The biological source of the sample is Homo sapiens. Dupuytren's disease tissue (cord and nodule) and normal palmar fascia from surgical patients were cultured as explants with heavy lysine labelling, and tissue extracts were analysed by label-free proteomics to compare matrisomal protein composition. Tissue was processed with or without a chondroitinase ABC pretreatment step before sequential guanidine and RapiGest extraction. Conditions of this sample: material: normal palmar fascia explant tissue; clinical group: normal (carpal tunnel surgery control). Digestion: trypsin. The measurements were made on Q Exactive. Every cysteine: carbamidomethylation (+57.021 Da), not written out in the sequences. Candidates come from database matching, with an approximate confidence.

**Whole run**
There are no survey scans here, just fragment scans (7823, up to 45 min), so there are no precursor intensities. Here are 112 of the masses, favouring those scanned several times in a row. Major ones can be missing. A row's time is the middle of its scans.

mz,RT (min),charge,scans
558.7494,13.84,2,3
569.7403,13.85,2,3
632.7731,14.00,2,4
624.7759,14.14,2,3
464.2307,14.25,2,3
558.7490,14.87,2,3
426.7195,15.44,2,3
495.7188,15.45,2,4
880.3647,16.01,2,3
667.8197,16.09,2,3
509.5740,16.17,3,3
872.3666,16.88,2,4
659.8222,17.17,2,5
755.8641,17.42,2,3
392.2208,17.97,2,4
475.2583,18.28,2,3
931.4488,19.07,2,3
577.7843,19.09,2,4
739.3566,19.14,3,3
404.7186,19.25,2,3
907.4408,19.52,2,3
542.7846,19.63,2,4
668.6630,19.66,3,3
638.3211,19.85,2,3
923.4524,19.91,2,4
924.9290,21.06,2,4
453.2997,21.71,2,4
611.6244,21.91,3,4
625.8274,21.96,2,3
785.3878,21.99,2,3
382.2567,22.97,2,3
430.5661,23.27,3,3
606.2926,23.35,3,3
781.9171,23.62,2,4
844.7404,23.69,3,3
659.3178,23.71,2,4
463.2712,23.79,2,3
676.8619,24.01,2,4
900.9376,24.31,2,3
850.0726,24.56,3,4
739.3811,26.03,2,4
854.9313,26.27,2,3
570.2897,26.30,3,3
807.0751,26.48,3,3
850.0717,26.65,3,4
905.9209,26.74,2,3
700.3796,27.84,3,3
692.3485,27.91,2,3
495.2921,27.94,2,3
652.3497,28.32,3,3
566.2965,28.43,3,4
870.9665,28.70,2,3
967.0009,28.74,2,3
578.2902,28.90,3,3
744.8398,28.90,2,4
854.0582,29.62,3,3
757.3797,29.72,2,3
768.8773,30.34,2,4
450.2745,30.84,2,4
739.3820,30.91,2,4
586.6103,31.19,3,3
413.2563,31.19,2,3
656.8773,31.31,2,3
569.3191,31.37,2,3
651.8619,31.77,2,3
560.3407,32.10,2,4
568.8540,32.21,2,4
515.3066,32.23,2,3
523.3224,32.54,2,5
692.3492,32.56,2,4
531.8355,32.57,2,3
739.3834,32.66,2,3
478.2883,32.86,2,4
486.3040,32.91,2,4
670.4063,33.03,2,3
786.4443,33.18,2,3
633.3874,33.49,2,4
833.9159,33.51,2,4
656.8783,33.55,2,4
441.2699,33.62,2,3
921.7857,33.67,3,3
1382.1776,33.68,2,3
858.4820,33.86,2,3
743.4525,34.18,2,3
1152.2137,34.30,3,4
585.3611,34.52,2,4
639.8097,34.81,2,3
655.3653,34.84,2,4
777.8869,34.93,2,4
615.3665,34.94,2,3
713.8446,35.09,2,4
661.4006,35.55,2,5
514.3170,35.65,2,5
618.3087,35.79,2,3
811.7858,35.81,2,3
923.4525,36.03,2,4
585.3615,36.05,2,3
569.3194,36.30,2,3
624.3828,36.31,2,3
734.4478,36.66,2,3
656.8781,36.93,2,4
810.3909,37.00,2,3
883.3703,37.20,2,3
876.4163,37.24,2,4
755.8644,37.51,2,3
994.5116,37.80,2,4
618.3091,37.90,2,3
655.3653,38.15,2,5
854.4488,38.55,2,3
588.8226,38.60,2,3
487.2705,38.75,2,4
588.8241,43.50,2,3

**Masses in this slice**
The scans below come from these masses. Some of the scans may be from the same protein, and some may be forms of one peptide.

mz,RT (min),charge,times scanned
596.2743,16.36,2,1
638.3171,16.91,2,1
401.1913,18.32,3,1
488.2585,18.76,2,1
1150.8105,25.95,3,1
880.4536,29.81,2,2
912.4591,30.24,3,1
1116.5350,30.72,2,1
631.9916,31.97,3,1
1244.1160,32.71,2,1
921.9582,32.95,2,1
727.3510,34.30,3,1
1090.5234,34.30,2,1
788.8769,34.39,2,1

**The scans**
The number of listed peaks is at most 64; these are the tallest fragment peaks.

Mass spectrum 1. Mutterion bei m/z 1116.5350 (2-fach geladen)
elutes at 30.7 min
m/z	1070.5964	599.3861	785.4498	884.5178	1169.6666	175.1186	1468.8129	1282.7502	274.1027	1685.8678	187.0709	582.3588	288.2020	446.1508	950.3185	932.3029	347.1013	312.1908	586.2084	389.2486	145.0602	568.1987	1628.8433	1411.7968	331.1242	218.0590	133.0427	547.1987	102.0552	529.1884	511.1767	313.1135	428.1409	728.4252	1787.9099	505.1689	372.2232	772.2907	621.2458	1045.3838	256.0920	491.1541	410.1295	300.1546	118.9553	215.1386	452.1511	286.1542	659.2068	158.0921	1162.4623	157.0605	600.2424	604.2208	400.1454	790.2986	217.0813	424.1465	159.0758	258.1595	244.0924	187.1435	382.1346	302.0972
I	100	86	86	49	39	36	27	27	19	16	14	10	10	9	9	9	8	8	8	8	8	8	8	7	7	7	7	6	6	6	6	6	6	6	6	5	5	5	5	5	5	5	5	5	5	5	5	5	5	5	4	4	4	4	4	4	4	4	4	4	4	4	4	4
Proposed sequence: SGEGDTGCGELVWVGEPLTLR (confidence 0.99)
Marked peaks: 102.0552 is imm. E, 133.0427 is imm. C(cam), 145.0602 is b2, 158.0921 is y1-NH3, 159.0758 is internal-TG, 175.1186 is y1, 187.0709 is internal-GE, 187.1435 is internal-LT-CO, 215.1386 is internal-LT, 217.0813 is internal-DT, 218.0590 is internal-GC, 244.0924 is internal-GEG, 256.0920 is b3-H2O, 258.1595 is internal-VW-CO, 274.1027 is b3, 286.1542 is internal-VW, 288.2020 is y2, 300.1546 is internal-GEL, 302.0972 is internal-EGD, 312.1908 is internal-PLT, 313.1135 is b4-H2O, 331.1242 is b4, 347.1013 is internal-CGE, 372.2232 is y3-NH3, 389.2486 is y3, 428.1409 is b5-H2O, 446.1508 is b5, 529.1884 is b6-H2O, 547.1987 is b6, 582.3588 is y5-NH3, 586.2084 is b7-H2O, 599.3861 is y5, 604.2208 is b7, 728.4252 is y6, 785.4498 is y7, 884.5178 is y8, 932.3029 is b10-H2O, 950.3185 is b10, 1045.3838 is b11-H2O, 1070.5964 is y9, 1162.4623 is b12, 1169.6666 is y10, 1282.7502 is y11, 1411.7968 is y12, 1468.8129 is y13, 1628.8433 is y14, 1685.8678 is y15

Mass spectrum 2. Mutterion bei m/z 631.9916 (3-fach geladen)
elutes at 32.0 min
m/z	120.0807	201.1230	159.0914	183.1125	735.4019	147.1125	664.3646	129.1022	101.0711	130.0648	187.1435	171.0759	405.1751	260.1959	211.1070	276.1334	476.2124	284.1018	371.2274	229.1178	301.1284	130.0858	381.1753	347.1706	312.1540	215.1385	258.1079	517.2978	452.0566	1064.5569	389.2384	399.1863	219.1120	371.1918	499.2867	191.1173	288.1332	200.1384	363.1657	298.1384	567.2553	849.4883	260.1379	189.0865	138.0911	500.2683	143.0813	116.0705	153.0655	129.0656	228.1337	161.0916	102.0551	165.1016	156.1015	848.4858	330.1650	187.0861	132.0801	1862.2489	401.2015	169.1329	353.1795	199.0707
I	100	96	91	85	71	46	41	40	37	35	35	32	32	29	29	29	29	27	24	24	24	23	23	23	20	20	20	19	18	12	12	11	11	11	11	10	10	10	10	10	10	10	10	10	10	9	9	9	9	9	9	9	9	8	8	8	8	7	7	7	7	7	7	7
Proposed sequence: EVSTWNLDTLAFQELK (confidence 0.99)
Marked peaks: 101.0711 is imm. Q, 102.0551 is a1, 120.0807 is imm. F, 129.1022 is y1-H2O, 130.0858 is y1-NH3, 147.1125 is y1, 159.0914 is imm. W, 161.0916 is internal-ST-CO, 171.0759 is internal-ST-H2O, 187.1435 is internal-TL-CO, 189.0865 is internal-ST, 191.1173 is internal-AF-CO, 200.1384 is internal-NL-CO, 201.1230 is a2, 211.1070 is b2-H2O, 215.1385 is internal-TL, 219.1120 is internal-AF, 228.1337 is internal-NL, 229.1178 is b2, 258.1079 is internal-QE, 260.1379 is internal-TW-CO, 260.1959 is y2, 276.1334 is internal-FQ, 288.1332 is internal-TW, 298.1384 is b3-H2O, 301.1284 is internal-WN, 312.1540 is internal-LDT-H2O, 330.1650 is internal-LDT, 347.1706 is internal-AFQ, 353.1795 is internal-QEL-H2O, 371.1918 is internal-QEL, 371.2274 is y3-H2O, 389.2384 is y3, 399.1863 is b4-H2O, 401.2015 is internal-DTLA, 405.1751 is internal-FQE, 476.2124 is internal-AFQE, 499.2867 is y4-H2O, 500.2683 is y4-NH3, 517.2978 is y4, 664.3646 is y5, 735.4019 is y6, 848.4858 is y7, 1064.5569 is y9

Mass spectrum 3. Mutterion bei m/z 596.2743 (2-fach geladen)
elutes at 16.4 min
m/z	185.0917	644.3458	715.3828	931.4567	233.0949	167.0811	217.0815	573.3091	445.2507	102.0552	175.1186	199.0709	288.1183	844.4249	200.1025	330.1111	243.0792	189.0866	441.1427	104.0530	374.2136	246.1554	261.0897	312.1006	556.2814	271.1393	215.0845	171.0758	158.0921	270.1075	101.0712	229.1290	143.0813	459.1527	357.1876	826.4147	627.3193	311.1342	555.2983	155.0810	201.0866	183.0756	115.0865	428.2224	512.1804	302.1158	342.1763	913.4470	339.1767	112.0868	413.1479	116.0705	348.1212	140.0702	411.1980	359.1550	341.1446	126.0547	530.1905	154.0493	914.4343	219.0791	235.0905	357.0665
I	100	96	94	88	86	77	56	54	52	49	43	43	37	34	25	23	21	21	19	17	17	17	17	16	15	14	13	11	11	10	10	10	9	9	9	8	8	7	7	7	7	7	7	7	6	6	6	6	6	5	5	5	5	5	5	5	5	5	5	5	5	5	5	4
Proposed sequence: EMSEAAQAQAR (confidence 0.99)
Marked peaks: 101.0712 is imm. Q, 102.0552 is a1, 104.0530 is imm. M, 112.0868 is imm. R-NH3, 115.0865 is internal-AA-CO, 143.0813 is internal-AA, 158.0921 is y1-NH3, 175.1186 is y1, 183.0756 is internal-EA-H2O, 189.0866 is internal-SE-CO, 199.0709 is internal-SE-H2O, 200.1025 is internal-AQ, 201.0866 is internal-EA, 217.0815 is internal-SE, 219.0791 is internal-MS, 229.1290 is y2-NH3, 233.0949 is a2, 243.0792 is b2-H2O, 246.1554 is y2, 261.0897 is b2, 270.1075 is internal-SEA-H2O, 271.1393 is internal-AAQ, 288.1183 is internal-SEA, 330.1111 is b3-H2O, 342.1763 is internal-AAQA, 348.1212 is b3, 357.1876 is y3-NH3, 359.1550 is internal-SEAA, 374.2136 is y3, 428.2224 is y4-NH3, 445.2507 is y4, 459.1527 is b4-H2O, 530.1905 is b5-H2O, 556.2814 is y5-NH3, 573.3091 is y5, 627.3193 is y6-NH3, 644.3458 is y6, 715.3828 is y7, 826.4147 is y8-H2O, 844.4249 is y8, 913.4470 is y9-H2O, 914.4343 is y9-NH3, 931.4567 is y9

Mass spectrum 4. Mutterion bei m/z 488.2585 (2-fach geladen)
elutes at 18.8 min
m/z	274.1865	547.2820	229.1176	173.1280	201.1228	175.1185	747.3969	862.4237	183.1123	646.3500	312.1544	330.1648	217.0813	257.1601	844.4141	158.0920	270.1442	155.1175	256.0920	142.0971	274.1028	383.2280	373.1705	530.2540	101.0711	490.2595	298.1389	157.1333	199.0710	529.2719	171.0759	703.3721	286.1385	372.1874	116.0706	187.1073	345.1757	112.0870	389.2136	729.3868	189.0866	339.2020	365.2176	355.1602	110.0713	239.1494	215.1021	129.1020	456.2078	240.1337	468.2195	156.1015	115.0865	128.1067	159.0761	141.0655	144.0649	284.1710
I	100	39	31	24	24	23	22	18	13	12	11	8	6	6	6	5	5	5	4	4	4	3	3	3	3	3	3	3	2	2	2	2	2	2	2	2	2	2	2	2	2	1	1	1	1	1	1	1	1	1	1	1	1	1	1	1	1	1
Proposed sequence: IDTVGTDVR (confidence 0.99)
Marked peaks: 112.0870 is imm. R-NH3, 141.0655 is internal-GT-H2O, 158.0920 is y1-NH3, 159.0761 is internal-GT, 175.1185 is y1, 187.1073 is internal-DV-CO, 189.0866 is internal-DT-CO, 199.0710 is internal-DT-H2O, 201.1228 is a2, 215.1021 is internal-DV, 217.0813 is internal-DT, 229.1176 is b2, 256.0920 is internal-GTD-H2O, 257.1601 is y2-NH3, 274.1028 is internal-GTD, 274.1865 is y2, 312.1544 is b3-H2O, 330.1648 is b3, 372.1874 is y3-NH3, 373.1705 is internal-DTVG, 389.2136 is y3, 490.2595 is y4, 529.2719 is y5-H2O, 530.2540 is y5-NH3, 547.2820 is y5, 646.3500 is y6, 729.3868 is y7-H2O, 747.3969 is y7, 844.4141 is y8-H2O, 862.4237 is y8

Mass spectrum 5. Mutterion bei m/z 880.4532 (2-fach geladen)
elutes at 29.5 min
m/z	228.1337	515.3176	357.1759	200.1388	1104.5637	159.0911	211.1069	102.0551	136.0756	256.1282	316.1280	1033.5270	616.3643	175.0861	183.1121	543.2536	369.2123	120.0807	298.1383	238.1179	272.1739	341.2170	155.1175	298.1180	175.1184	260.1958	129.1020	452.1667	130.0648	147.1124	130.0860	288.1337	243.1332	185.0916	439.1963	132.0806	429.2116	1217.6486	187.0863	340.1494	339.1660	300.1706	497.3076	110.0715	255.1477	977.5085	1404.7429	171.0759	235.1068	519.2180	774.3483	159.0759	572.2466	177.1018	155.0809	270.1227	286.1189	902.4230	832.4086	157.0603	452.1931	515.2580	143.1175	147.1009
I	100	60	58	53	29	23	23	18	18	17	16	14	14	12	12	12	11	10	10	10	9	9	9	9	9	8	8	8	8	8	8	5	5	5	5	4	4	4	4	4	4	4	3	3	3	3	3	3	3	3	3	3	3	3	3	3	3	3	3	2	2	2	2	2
Proposed sequence: NLEWIAGGTW(+15.99)TPSALK (confidence 0.70)
Marked peaks: 102.0551 is imm. E, 129.1020 is y1-H2O, 130.0860 is y1-NH3, 147.1124 is y1, 159.0759 is internal-GT, 159.0911 is imm. W, 185.0916 is internal-PS, 200.1388 is a2, 211.1069 is b2-NH3, 228.1337 is b2, 238.1179 is internal-PSA-H2O, 243.1332 is internal-LE, 256.1282 is internal-PSA, 260.1958 is y2, 272.1739 is internal-WI-CO, 288.1337 is internal-EW-CO, 298.1180 is internal-EW-H2O, 300.1706 is internal-WI, 316.1280 is internal-EW, 339.1660 is b3-H2O, 340.1494 is b3-NH3, 357.1759 is b3, 369.2123 is internal-PSAL, 429.2116 is internal-LEW, 497.3076 is y5-H2O, 515.2580 is a4, 515.3176 is y5, 543.2536 is b4, 616.3643 is y6, 1033.5270 is y10, 1104.5637 is y11, 1217.6486 is y12

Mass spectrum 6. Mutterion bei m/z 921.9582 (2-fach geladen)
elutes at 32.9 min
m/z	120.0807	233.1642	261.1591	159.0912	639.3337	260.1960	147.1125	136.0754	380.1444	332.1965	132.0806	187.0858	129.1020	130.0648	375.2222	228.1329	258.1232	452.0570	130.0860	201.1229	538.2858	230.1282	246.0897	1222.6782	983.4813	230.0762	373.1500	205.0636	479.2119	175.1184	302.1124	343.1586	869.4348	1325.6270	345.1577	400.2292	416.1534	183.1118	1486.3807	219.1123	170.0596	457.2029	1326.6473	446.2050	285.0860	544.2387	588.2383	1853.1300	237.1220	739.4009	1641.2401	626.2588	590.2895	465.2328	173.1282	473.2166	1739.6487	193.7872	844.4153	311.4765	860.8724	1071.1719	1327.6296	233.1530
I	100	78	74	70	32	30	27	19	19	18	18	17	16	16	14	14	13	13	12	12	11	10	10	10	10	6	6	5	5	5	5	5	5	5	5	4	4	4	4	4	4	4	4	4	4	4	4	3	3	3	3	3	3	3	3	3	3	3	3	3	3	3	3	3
Proposed sequence: LFAWDNLNMVTYDIK (confidence 0.99)
Marked peaks: 120.0807 is imm. F, 129.1020 is y1-H2O, 130.0860 is y1-NH3, 136.0754 is imm. Y, 147.1125 is y1, 159.0912 is imm. W, 173.1282 is internal-VT-CO, 183.1118 is internal-VT-H2O, 201.1229 is internal-VT, 219.1123 is internal-FA, 228.1329 is internal-NL, 230.0762 is internal-DN, 230.1282 is internal-AW-CO, 233.1642 is a2, 246.0897 is internal-NM, 258.1232 is internal-AW, 260.1960 is y2, 261.1591 is b2, 302.1124 is internal-WD, 332.1965 is b3, 343.1586 is internal-DNL, 345.1577 is internal-NMV, 373.1500 is internal-AWD, 375.2222 is y3, 380.1444 is internal-TYD, 416.1534 is internal-WDN, 446.2050 is internal-NMVT, 457.2029 is internal-DNLN, 473.2166 is internal-NLNM, 479.2119 is internal-VTYD, 538.2858 is y4, 639.3337 is y5, 869.4348 is y7, 983.4813 is y8, 1325.6270 is y11

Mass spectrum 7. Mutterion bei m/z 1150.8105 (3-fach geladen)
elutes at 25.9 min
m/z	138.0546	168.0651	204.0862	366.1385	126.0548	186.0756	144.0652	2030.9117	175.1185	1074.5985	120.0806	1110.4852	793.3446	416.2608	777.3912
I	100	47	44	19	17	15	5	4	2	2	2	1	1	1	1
Proposed sequence: no peptide assigned

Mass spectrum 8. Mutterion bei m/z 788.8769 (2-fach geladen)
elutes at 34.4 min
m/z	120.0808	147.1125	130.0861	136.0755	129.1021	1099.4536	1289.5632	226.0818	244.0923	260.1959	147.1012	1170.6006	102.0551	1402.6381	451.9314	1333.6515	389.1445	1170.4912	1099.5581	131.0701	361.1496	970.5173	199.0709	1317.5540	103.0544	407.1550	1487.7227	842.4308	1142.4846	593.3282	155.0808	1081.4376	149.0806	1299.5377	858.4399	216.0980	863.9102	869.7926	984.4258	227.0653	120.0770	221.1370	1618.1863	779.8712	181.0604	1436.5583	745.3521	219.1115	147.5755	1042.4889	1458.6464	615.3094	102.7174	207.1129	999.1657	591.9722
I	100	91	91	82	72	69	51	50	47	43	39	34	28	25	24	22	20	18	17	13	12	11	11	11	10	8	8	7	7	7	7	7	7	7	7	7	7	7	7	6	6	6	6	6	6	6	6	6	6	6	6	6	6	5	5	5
Proposed sequence: ENYAELLEDAFLK + a sodium ion in place of a proton (+21.982 Da) (site open) (confidence 0.90)
Marked peaks: 102.0551 is a1, 120.0808 is imm. F, 129.1021 is y1-H2O, 130.0861 is y1-NH3, 136.0755 is imm. Y, 147.1125 is y1, 216.0980 is a2, 219.1115 is internal-AF, 226.0818 is b2-H2O, 227.0653 is b2-NH3, 244.0923 is b2, 260.1959 is y2, 389.1445 is b3-H2O, 407.1550 is b3, 593.3282 is y5, 779.8712 is p-H2O++, 970.5173 is y8, 984.4258 is b8, 1081.4376 is b9-H2O, 1099.4536 is b9, 1099.5581 is y9, 1170.4912 is b10, 1170.6006 is y10, 1289.5632 is a11, 1299.5377 is b11-H2O, 1317.5540 is b11, 1333.6515 is y11

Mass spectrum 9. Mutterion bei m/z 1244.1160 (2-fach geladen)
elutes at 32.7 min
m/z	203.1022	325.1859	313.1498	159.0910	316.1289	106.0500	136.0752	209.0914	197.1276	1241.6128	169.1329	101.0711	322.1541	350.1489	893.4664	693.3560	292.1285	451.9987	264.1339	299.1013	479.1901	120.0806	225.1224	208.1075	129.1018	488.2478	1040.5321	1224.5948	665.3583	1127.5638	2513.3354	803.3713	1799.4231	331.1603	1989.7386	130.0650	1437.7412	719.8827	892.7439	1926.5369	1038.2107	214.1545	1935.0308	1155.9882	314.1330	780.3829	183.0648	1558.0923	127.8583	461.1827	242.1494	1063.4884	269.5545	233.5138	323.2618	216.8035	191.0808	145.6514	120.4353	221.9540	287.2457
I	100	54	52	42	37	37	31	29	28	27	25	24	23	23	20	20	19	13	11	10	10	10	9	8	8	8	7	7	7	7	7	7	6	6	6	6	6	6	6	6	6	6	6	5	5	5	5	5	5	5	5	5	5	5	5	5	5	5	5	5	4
Proposed sequence: KASYSGVSLFSNPVQYWEIQPS (confidence 0.90)
Marked peaks: 101.0711 is imm. Q, 106.0500 is y1, 120.0806 is imm. F, 136.0752 is imm. Y, 159.0910 is imm. W, 169.1329 is internal-PV-CO, 197.1276 is internal-PV, 203.1022 is y2, 214.1545 is internal-IQ-CO, 242.1494 is internal-IQ, 264.1339 is internal-QY-CO, 292.1285 is internal-QY, 313.1498 is y3-H2O, 314.1330 is y3-NH3, 316.1289 is internal-WE, 322.1541 is internal-YW-CO, 325.1859 is internal-PVQ, 331.1603 is y3, 350.1489 is internal-YW, 461.1827 is internal-YWE-H2O, 479.1901 is internal-YWE, 488.2478 is internal-PVQY, 665.3583 is a7, 693.3560 is b7, 780.3829 is b8, 803.3713 is internal-PVQYWE, 893.4664 is b9, 1040.5321 is b10, 1127.5638 is b11, 1224.5948 is b12-NH3, 1241.6128 is b12, 1437.7412 is b14

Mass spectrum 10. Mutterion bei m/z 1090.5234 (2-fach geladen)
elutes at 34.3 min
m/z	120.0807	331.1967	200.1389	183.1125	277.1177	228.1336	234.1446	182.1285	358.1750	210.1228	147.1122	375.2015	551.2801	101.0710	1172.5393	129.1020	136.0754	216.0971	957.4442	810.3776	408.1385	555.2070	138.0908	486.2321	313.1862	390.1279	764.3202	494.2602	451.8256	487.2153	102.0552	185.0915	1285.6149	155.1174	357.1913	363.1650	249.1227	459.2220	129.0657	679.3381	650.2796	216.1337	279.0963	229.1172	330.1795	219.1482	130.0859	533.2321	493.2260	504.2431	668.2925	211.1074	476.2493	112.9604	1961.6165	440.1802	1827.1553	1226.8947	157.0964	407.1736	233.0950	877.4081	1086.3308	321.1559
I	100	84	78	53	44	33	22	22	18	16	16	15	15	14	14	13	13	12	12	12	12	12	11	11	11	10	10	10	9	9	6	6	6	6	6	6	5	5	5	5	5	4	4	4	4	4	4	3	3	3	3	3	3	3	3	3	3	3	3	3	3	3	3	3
Proposed sequence: QVFEYDLISQFMQGYPSK (confidence 0.99)
Marked peaks: 101.0710 is a1, 102.0552 is imm. E, 120.0807 is imm. F, 129.1020 is y1-H2O, 130.0859 is y1-NH3, 136.0754 is imm. Y, 147.1122 is y1, 157.0964 is internal-PS-CO, 185.0915 is internal-PS, 200.1389 is a2, 210.1228 is b2-H2O, 211.1074 is b2-NH3, 216.0971 is internal-SQ, 216.1337 is y2-H2O, 228.1336 is b2, 229.1172 is internal-DL, 234.1446 is y2, 249.1227 is internal-FE-CO, 277.1177 is internal-FE, 279.0963 is internal-YD, 313.1862 is y3-H2O, 331.1967 is y3, 357.1913 is b3-H2O, 358.1750 is b3-NH3, 363.1650 is internal-SQF, 375.2015 is b3, 390.1279 is internal-EYD-H2O, 407.1736 is internal-QFM, 408.1385 is internal-EYD, 440.1802 is internal-FEY, 476.2493 is y4-H2O, 486.2321 is b4-H2O, 487.2153 is b4-NH3, 494.2602 is y4, 504.2431 is b4, 551.2801 is y5, 555.2070 is internal-FEYD, 650.2796 is b5-NH3, 679.3381 is y6, 764.3202 is b6-H2O, 810.3776 is y7, 877.4081 is b7-H2O, 957.4442 is y8, 1172.5393 is y10, 1285.6149 is y11

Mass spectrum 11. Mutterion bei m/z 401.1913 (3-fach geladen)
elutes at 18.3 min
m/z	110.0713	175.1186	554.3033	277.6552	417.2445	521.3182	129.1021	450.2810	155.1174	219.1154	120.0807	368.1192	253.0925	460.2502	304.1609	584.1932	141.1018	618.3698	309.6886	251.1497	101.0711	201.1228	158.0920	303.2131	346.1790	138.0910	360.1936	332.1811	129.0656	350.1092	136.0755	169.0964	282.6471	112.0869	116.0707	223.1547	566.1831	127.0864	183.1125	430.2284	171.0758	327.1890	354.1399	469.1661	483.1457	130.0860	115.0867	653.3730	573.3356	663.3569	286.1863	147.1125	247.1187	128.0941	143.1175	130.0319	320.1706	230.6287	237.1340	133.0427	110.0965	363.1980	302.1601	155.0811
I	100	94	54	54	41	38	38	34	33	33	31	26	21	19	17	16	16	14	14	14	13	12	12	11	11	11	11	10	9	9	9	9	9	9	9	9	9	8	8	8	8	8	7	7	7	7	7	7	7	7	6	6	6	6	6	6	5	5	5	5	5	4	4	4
Proposed sequence: TDHDDPAFKR (confidence 0.99)
Marked peaks: 110.0713 is imm. H, 112.0869 is imm. R-NH3, 120.0807 is imm. F, 158.0920 is y1-NH3, 175.1186 is y1, 286.1863 is y2-NH3, 303.2131 is y2, 309.6886 is y5++, 354.1399 is b3, 368.1192 is internal-DHD, 450.2810 is y3, 469.1661 is b4, 483.1457 is internal-DHDD, 521.3182 is y4, 566.1831 is b5-H2O, 584.1932 is b5, 618.3698 is y5

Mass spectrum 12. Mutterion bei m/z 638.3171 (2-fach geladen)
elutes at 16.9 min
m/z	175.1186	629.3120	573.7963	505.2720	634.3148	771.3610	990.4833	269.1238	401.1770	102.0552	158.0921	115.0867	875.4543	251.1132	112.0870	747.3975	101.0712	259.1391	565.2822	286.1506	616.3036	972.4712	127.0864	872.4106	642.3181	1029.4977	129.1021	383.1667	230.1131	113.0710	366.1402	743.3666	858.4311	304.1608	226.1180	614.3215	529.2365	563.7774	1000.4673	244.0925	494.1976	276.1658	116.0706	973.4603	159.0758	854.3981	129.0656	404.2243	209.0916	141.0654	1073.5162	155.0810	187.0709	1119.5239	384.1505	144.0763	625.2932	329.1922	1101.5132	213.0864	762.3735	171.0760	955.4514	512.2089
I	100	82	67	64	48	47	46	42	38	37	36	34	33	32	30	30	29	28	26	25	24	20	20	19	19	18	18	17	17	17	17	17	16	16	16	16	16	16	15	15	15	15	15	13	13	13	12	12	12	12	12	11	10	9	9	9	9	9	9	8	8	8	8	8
Proposed sequence: ERDQLETQTR (confidence 0.99)
Marked peaks: 101.0712 is imm. Q, 102.0552 is a1, 112.0870 is imm. R-NH3, 158.0921 is y1-NH3, 175.1186 is y1, 230.1131 is internal-TQ, 244.0925 is internal-DQ, 259.1391 is y2-NH3, 269.1238 is b2-NH3, 276.1658 is y2, 286.1506 is b2, 383.1667 is b3-H2O, 384.1505 is b3-NH3, 401.1770 is b3, 404.2243 is y3, 505.2720 is y4, 512.2089 is b4-NH3, 529.2365 is b4, 565.2822 is y9-NH3++, 573.7963 is y9++, 614.3215 is a5, 616.3036 is y5-H2O, 625.2932 is b5-NH3, 629.3120 is p-H2O++, 634.3148 is y5, 642.3181 is b5, 743.3666 is a6, 747.3975 is y6, 771.3610 is b6, 854.3981 is b7-H2O, 858.4311 is y7-NH3, 872.4106 is b7, 875.4543 is y7, 972.4712 is y8-H2O, 973.4603 is y8-NH3, 990.4833 is y8, 1000.4673 is b8, 1073.5162 is a9, 1101.5132 is b9

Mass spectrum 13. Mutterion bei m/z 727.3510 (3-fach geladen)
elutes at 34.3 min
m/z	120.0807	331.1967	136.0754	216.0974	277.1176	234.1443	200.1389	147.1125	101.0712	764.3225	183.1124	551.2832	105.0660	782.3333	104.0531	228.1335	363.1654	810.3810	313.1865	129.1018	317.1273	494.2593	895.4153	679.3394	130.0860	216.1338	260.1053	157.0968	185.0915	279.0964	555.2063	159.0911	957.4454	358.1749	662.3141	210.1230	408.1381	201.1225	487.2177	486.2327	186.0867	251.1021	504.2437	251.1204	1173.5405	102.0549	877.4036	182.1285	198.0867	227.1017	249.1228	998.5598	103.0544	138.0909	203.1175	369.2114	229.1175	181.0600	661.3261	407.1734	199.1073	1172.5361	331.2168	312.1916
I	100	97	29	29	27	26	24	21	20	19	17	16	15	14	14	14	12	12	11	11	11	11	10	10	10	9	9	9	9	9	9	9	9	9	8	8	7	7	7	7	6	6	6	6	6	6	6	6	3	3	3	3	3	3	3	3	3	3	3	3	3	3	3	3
The same neutral mass as scan 10, in a different charge state and at about the same time. Shared peaks include scan 10's y2, y3, y4, y5, y6, y7, y8 and y10.
Proposed sequence: QVFEYDLISQFMQGYPSK (confidence 0.99)
Marked peaks: 101.0712 is a1, 102.0549 is imm. E, 104.0531 is imm. M, 120.0807 is imm. F, 129.1018 is y1-H2O, 130.0860 is y1-NH3, 136.0754 is imm. Y, 147.1125 is y1, 157.0968 is y3-H2O++, 183.1124 is internal-IS-H2O, 185.0915 is internal-PS, 186.0867 is internal-QG, 198.0867 is internal-SQ-H2O, 200.1389 is a2, 201.1225 is internal-IS, 210.1230 is b2-H2O, 216.0974 is internal-SQ, 216.1338 is y2-H2O, 228.1335 is b2, 229.1175 is internal-DL, 234.1443 is y2, 249.1228 is internal-FE-CO, 251.1021 is internal-YD-CO, 260.1053 is internal-MQ, 277.1176 is internal-FE, 279.0964 is internal-YD, 313.1865 is y3-H2O, 317.1273 is internal-MQG, 331.1967 is y3, 358.1749 is b3-NH3, 363.1654 is internal-SQF, 407.1734 is internal-QFM, 408.1381 is internal-EYD, 486.2327 is b4-H2O, 487.2177 is b4-NH3, 494.2593 is y4, 504.2437 is b4, 551.2832 is y5, 555.2063 is internal-FEYD, 661.3261 is y6-H2O, 662.3141 is y6-NH3, 679.3394 is y6, 764.3225 is b6-H2O, 782.3333 is b6, 810.3810 is y7, 877.4036 is b7-H2O, 895.4153 is b7, 957.4454 is y8, 1172.5361 is y10

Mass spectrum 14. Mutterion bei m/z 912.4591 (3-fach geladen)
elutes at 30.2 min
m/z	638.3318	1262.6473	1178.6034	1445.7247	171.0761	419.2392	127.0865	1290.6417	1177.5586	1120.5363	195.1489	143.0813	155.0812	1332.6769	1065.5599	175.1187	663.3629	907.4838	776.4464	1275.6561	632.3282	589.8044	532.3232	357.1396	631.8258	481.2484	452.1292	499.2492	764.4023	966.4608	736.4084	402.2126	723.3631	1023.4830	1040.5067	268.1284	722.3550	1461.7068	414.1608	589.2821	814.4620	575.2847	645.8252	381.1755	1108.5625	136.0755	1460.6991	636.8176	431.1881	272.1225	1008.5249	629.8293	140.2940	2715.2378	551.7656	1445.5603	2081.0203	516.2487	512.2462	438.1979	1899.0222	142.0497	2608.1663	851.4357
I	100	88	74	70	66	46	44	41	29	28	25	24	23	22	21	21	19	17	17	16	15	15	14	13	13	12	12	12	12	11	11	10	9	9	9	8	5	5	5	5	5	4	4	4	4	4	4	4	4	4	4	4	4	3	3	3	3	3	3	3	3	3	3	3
Proposed sequence: GPP(+15.99)GRP(+15.99)GLP(+15.99)GADGLP(+15.99)GPP(+15.99)GTMLMLPFR (confidence 0.70)
Marked peaks: 127.0865 is a2, 143.0813 is internal-P(+15.99)G-CO, 155.0812 is b2, 171.0761 is internal-P(+15.99)G, 175.1187 is y1, 268.1284 is b3, 272.1225 is internal-P(+15.99)GT, 357.1396 is internal-P(+15.99)GAD, 381.1755 is internal-P(+15.99)GPP(+15.99), 402.2126 is y3-NH3, 414.1608 is internal-P(+15.99)GADG, 419.2392 is y3, 438.1979 is internal-P(+15.99)GPP(+15.99)G, 481.2484 is b5, 516.2487 is internal-P(+15.99)GTML, 532.3232 is y4, 551.7656 is b12-H2O++, 589.2821 is b13++, 589.8044 is y10++, 636.8176 is b14-H2O++, 638.3318 is y11++, 645.8252 is b14++, 663.3629 is y5, 723.3631 is y13++, 736.4084 is a8, 764.4023 is b8, 776.4464 is y6, 907.4838 is y7, 1065.5599 is y9, 1120.5363 is b12, 1177.5586 is b13, 1178.6034 is y10, 1262.6473 is a14, 1275.6561 is y11, 1290.6417 is b14, 1332.6769 is y12, 1445.7247 is y13, 1460.6991 is b16, 1461.7068 is b16 isotope

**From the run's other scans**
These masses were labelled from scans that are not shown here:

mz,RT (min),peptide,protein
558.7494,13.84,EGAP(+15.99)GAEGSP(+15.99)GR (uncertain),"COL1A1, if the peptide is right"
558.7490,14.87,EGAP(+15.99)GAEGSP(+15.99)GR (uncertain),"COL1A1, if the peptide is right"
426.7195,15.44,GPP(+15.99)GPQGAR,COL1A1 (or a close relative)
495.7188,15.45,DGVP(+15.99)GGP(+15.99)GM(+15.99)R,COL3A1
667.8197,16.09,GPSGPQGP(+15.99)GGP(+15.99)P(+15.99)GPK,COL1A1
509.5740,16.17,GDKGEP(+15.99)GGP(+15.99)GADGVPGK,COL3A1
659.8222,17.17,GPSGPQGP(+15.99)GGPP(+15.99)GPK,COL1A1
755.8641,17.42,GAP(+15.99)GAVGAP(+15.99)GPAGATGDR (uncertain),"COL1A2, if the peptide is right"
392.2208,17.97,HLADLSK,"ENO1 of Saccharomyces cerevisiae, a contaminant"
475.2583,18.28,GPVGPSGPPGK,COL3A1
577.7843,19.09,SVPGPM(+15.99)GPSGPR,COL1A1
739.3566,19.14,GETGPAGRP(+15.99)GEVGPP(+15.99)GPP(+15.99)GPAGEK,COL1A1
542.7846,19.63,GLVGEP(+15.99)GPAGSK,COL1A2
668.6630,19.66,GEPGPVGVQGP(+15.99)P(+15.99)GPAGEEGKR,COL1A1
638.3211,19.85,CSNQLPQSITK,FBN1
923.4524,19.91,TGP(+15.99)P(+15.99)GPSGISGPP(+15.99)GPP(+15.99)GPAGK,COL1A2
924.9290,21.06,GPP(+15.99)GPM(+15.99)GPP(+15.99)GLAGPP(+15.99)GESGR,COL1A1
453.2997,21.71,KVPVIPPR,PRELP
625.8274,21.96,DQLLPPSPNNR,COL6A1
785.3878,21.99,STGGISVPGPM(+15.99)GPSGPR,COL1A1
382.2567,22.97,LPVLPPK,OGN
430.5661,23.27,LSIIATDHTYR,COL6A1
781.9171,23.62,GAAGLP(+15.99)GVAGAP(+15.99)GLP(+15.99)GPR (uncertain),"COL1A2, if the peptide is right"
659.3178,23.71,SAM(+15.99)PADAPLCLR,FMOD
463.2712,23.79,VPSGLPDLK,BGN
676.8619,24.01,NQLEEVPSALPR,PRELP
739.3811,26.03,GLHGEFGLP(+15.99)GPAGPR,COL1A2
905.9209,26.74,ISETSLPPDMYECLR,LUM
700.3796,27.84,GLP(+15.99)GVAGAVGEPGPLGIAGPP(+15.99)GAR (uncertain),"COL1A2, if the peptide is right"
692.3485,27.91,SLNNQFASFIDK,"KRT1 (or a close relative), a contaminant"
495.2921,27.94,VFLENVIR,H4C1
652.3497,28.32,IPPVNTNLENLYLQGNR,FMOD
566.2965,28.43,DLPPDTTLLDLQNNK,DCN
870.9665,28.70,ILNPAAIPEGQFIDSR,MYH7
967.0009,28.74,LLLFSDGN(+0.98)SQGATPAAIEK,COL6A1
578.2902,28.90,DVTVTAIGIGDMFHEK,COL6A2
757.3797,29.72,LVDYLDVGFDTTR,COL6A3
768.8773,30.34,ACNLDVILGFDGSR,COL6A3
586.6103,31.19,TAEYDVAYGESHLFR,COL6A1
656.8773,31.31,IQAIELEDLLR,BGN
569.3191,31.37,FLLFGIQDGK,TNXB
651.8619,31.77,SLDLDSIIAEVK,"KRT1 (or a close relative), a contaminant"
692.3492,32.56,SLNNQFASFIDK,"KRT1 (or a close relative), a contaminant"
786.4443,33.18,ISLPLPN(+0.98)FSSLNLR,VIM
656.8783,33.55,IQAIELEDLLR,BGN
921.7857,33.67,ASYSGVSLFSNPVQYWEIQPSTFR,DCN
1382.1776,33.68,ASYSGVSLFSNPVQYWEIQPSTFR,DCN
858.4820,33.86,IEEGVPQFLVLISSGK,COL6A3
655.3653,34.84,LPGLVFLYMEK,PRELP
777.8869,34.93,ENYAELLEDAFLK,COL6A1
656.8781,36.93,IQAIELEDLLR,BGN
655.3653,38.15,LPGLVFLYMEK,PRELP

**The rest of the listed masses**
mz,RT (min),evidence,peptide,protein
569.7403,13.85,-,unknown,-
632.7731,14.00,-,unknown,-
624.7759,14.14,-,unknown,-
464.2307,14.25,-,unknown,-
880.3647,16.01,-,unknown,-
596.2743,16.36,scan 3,EMSEAAQAQAR,CILP2
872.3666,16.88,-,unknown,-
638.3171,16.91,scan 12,ERDQLETQTR,MYOC
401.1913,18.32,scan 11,TDHDDPAFKR,CILP2
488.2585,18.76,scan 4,IDTVGTDVR,MYOC
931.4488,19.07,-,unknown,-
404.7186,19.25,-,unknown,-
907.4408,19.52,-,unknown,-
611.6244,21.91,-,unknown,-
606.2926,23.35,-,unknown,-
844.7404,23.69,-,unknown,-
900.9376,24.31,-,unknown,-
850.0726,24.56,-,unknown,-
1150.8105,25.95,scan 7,unknown,-
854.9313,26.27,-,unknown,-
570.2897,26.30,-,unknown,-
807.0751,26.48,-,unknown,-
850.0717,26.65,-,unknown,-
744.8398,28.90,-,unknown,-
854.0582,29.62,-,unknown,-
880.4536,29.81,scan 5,NLEWIAGGTW(+15.99)TPSALK (uncertain),"COL6A2, if the peptide is right"
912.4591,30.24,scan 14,GPP(+15.99)GRP(+15.99)GLP(+15.99)GADGLP(+15.99)GPP(+15.99)GTMLMLPFR (uncertain),"COL5A1 (or a close relative), if the peptide is right"
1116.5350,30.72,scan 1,SGEGDTGCGELVWVGEPLTLR,MYOC
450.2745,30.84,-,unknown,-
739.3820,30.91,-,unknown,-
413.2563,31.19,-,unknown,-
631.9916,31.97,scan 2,EVSTWNLDTLAFQELK,MYOC
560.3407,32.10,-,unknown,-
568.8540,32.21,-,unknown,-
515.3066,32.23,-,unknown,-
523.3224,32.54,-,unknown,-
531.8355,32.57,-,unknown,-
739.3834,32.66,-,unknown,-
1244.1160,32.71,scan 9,KASYSGVSLFSNPVQYWEIQPS,DCN
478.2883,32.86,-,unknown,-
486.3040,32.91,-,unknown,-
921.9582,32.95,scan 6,LFAWDNLNMVTYDIK,MYOC
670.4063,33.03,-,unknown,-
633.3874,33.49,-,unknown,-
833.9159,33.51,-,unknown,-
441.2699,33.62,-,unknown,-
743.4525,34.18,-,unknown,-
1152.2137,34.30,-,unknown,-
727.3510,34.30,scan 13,QVFEYDLISQFMQGYPSK,MYOC
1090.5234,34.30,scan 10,QVFEYDLISQFMQGYPSK,MYOC
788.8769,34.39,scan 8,ENYAELLEDAFLK with a sodium ion in place of a proton (+21.982 Da); the site is not settled,COL6A1
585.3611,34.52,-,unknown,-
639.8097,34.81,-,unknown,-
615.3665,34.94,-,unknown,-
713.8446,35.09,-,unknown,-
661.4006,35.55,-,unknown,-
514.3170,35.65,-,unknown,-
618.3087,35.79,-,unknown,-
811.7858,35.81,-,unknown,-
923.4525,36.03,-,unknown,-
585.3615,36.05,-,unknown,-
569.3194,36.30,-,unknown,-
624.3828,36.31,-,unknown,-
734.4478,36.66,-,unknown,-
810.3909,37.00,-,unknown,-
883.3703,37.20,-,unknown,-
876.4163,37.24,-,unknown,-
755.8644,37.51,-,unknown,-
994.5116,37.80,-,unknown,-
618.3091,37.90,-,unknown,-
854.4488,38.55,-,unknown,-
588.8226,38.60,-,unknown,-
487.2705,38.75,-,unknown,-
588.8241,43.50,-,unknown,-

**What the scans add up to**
- Scans 1, 2, 4, 6, 10, 12 and 13: 6 peptides of Myocilin (MYOC, Q99972). These scans cover residues 127-136, 201-216, 238-258, 288-314 and 486-500 of its 504 residues.
- Scans 3 and 11: 2 peptides of Cartilage intermediate layer protein 2 (CILP2, Q8IUL8). These scans cover residues 847-856 and 1132-1142 of its 1156 residues.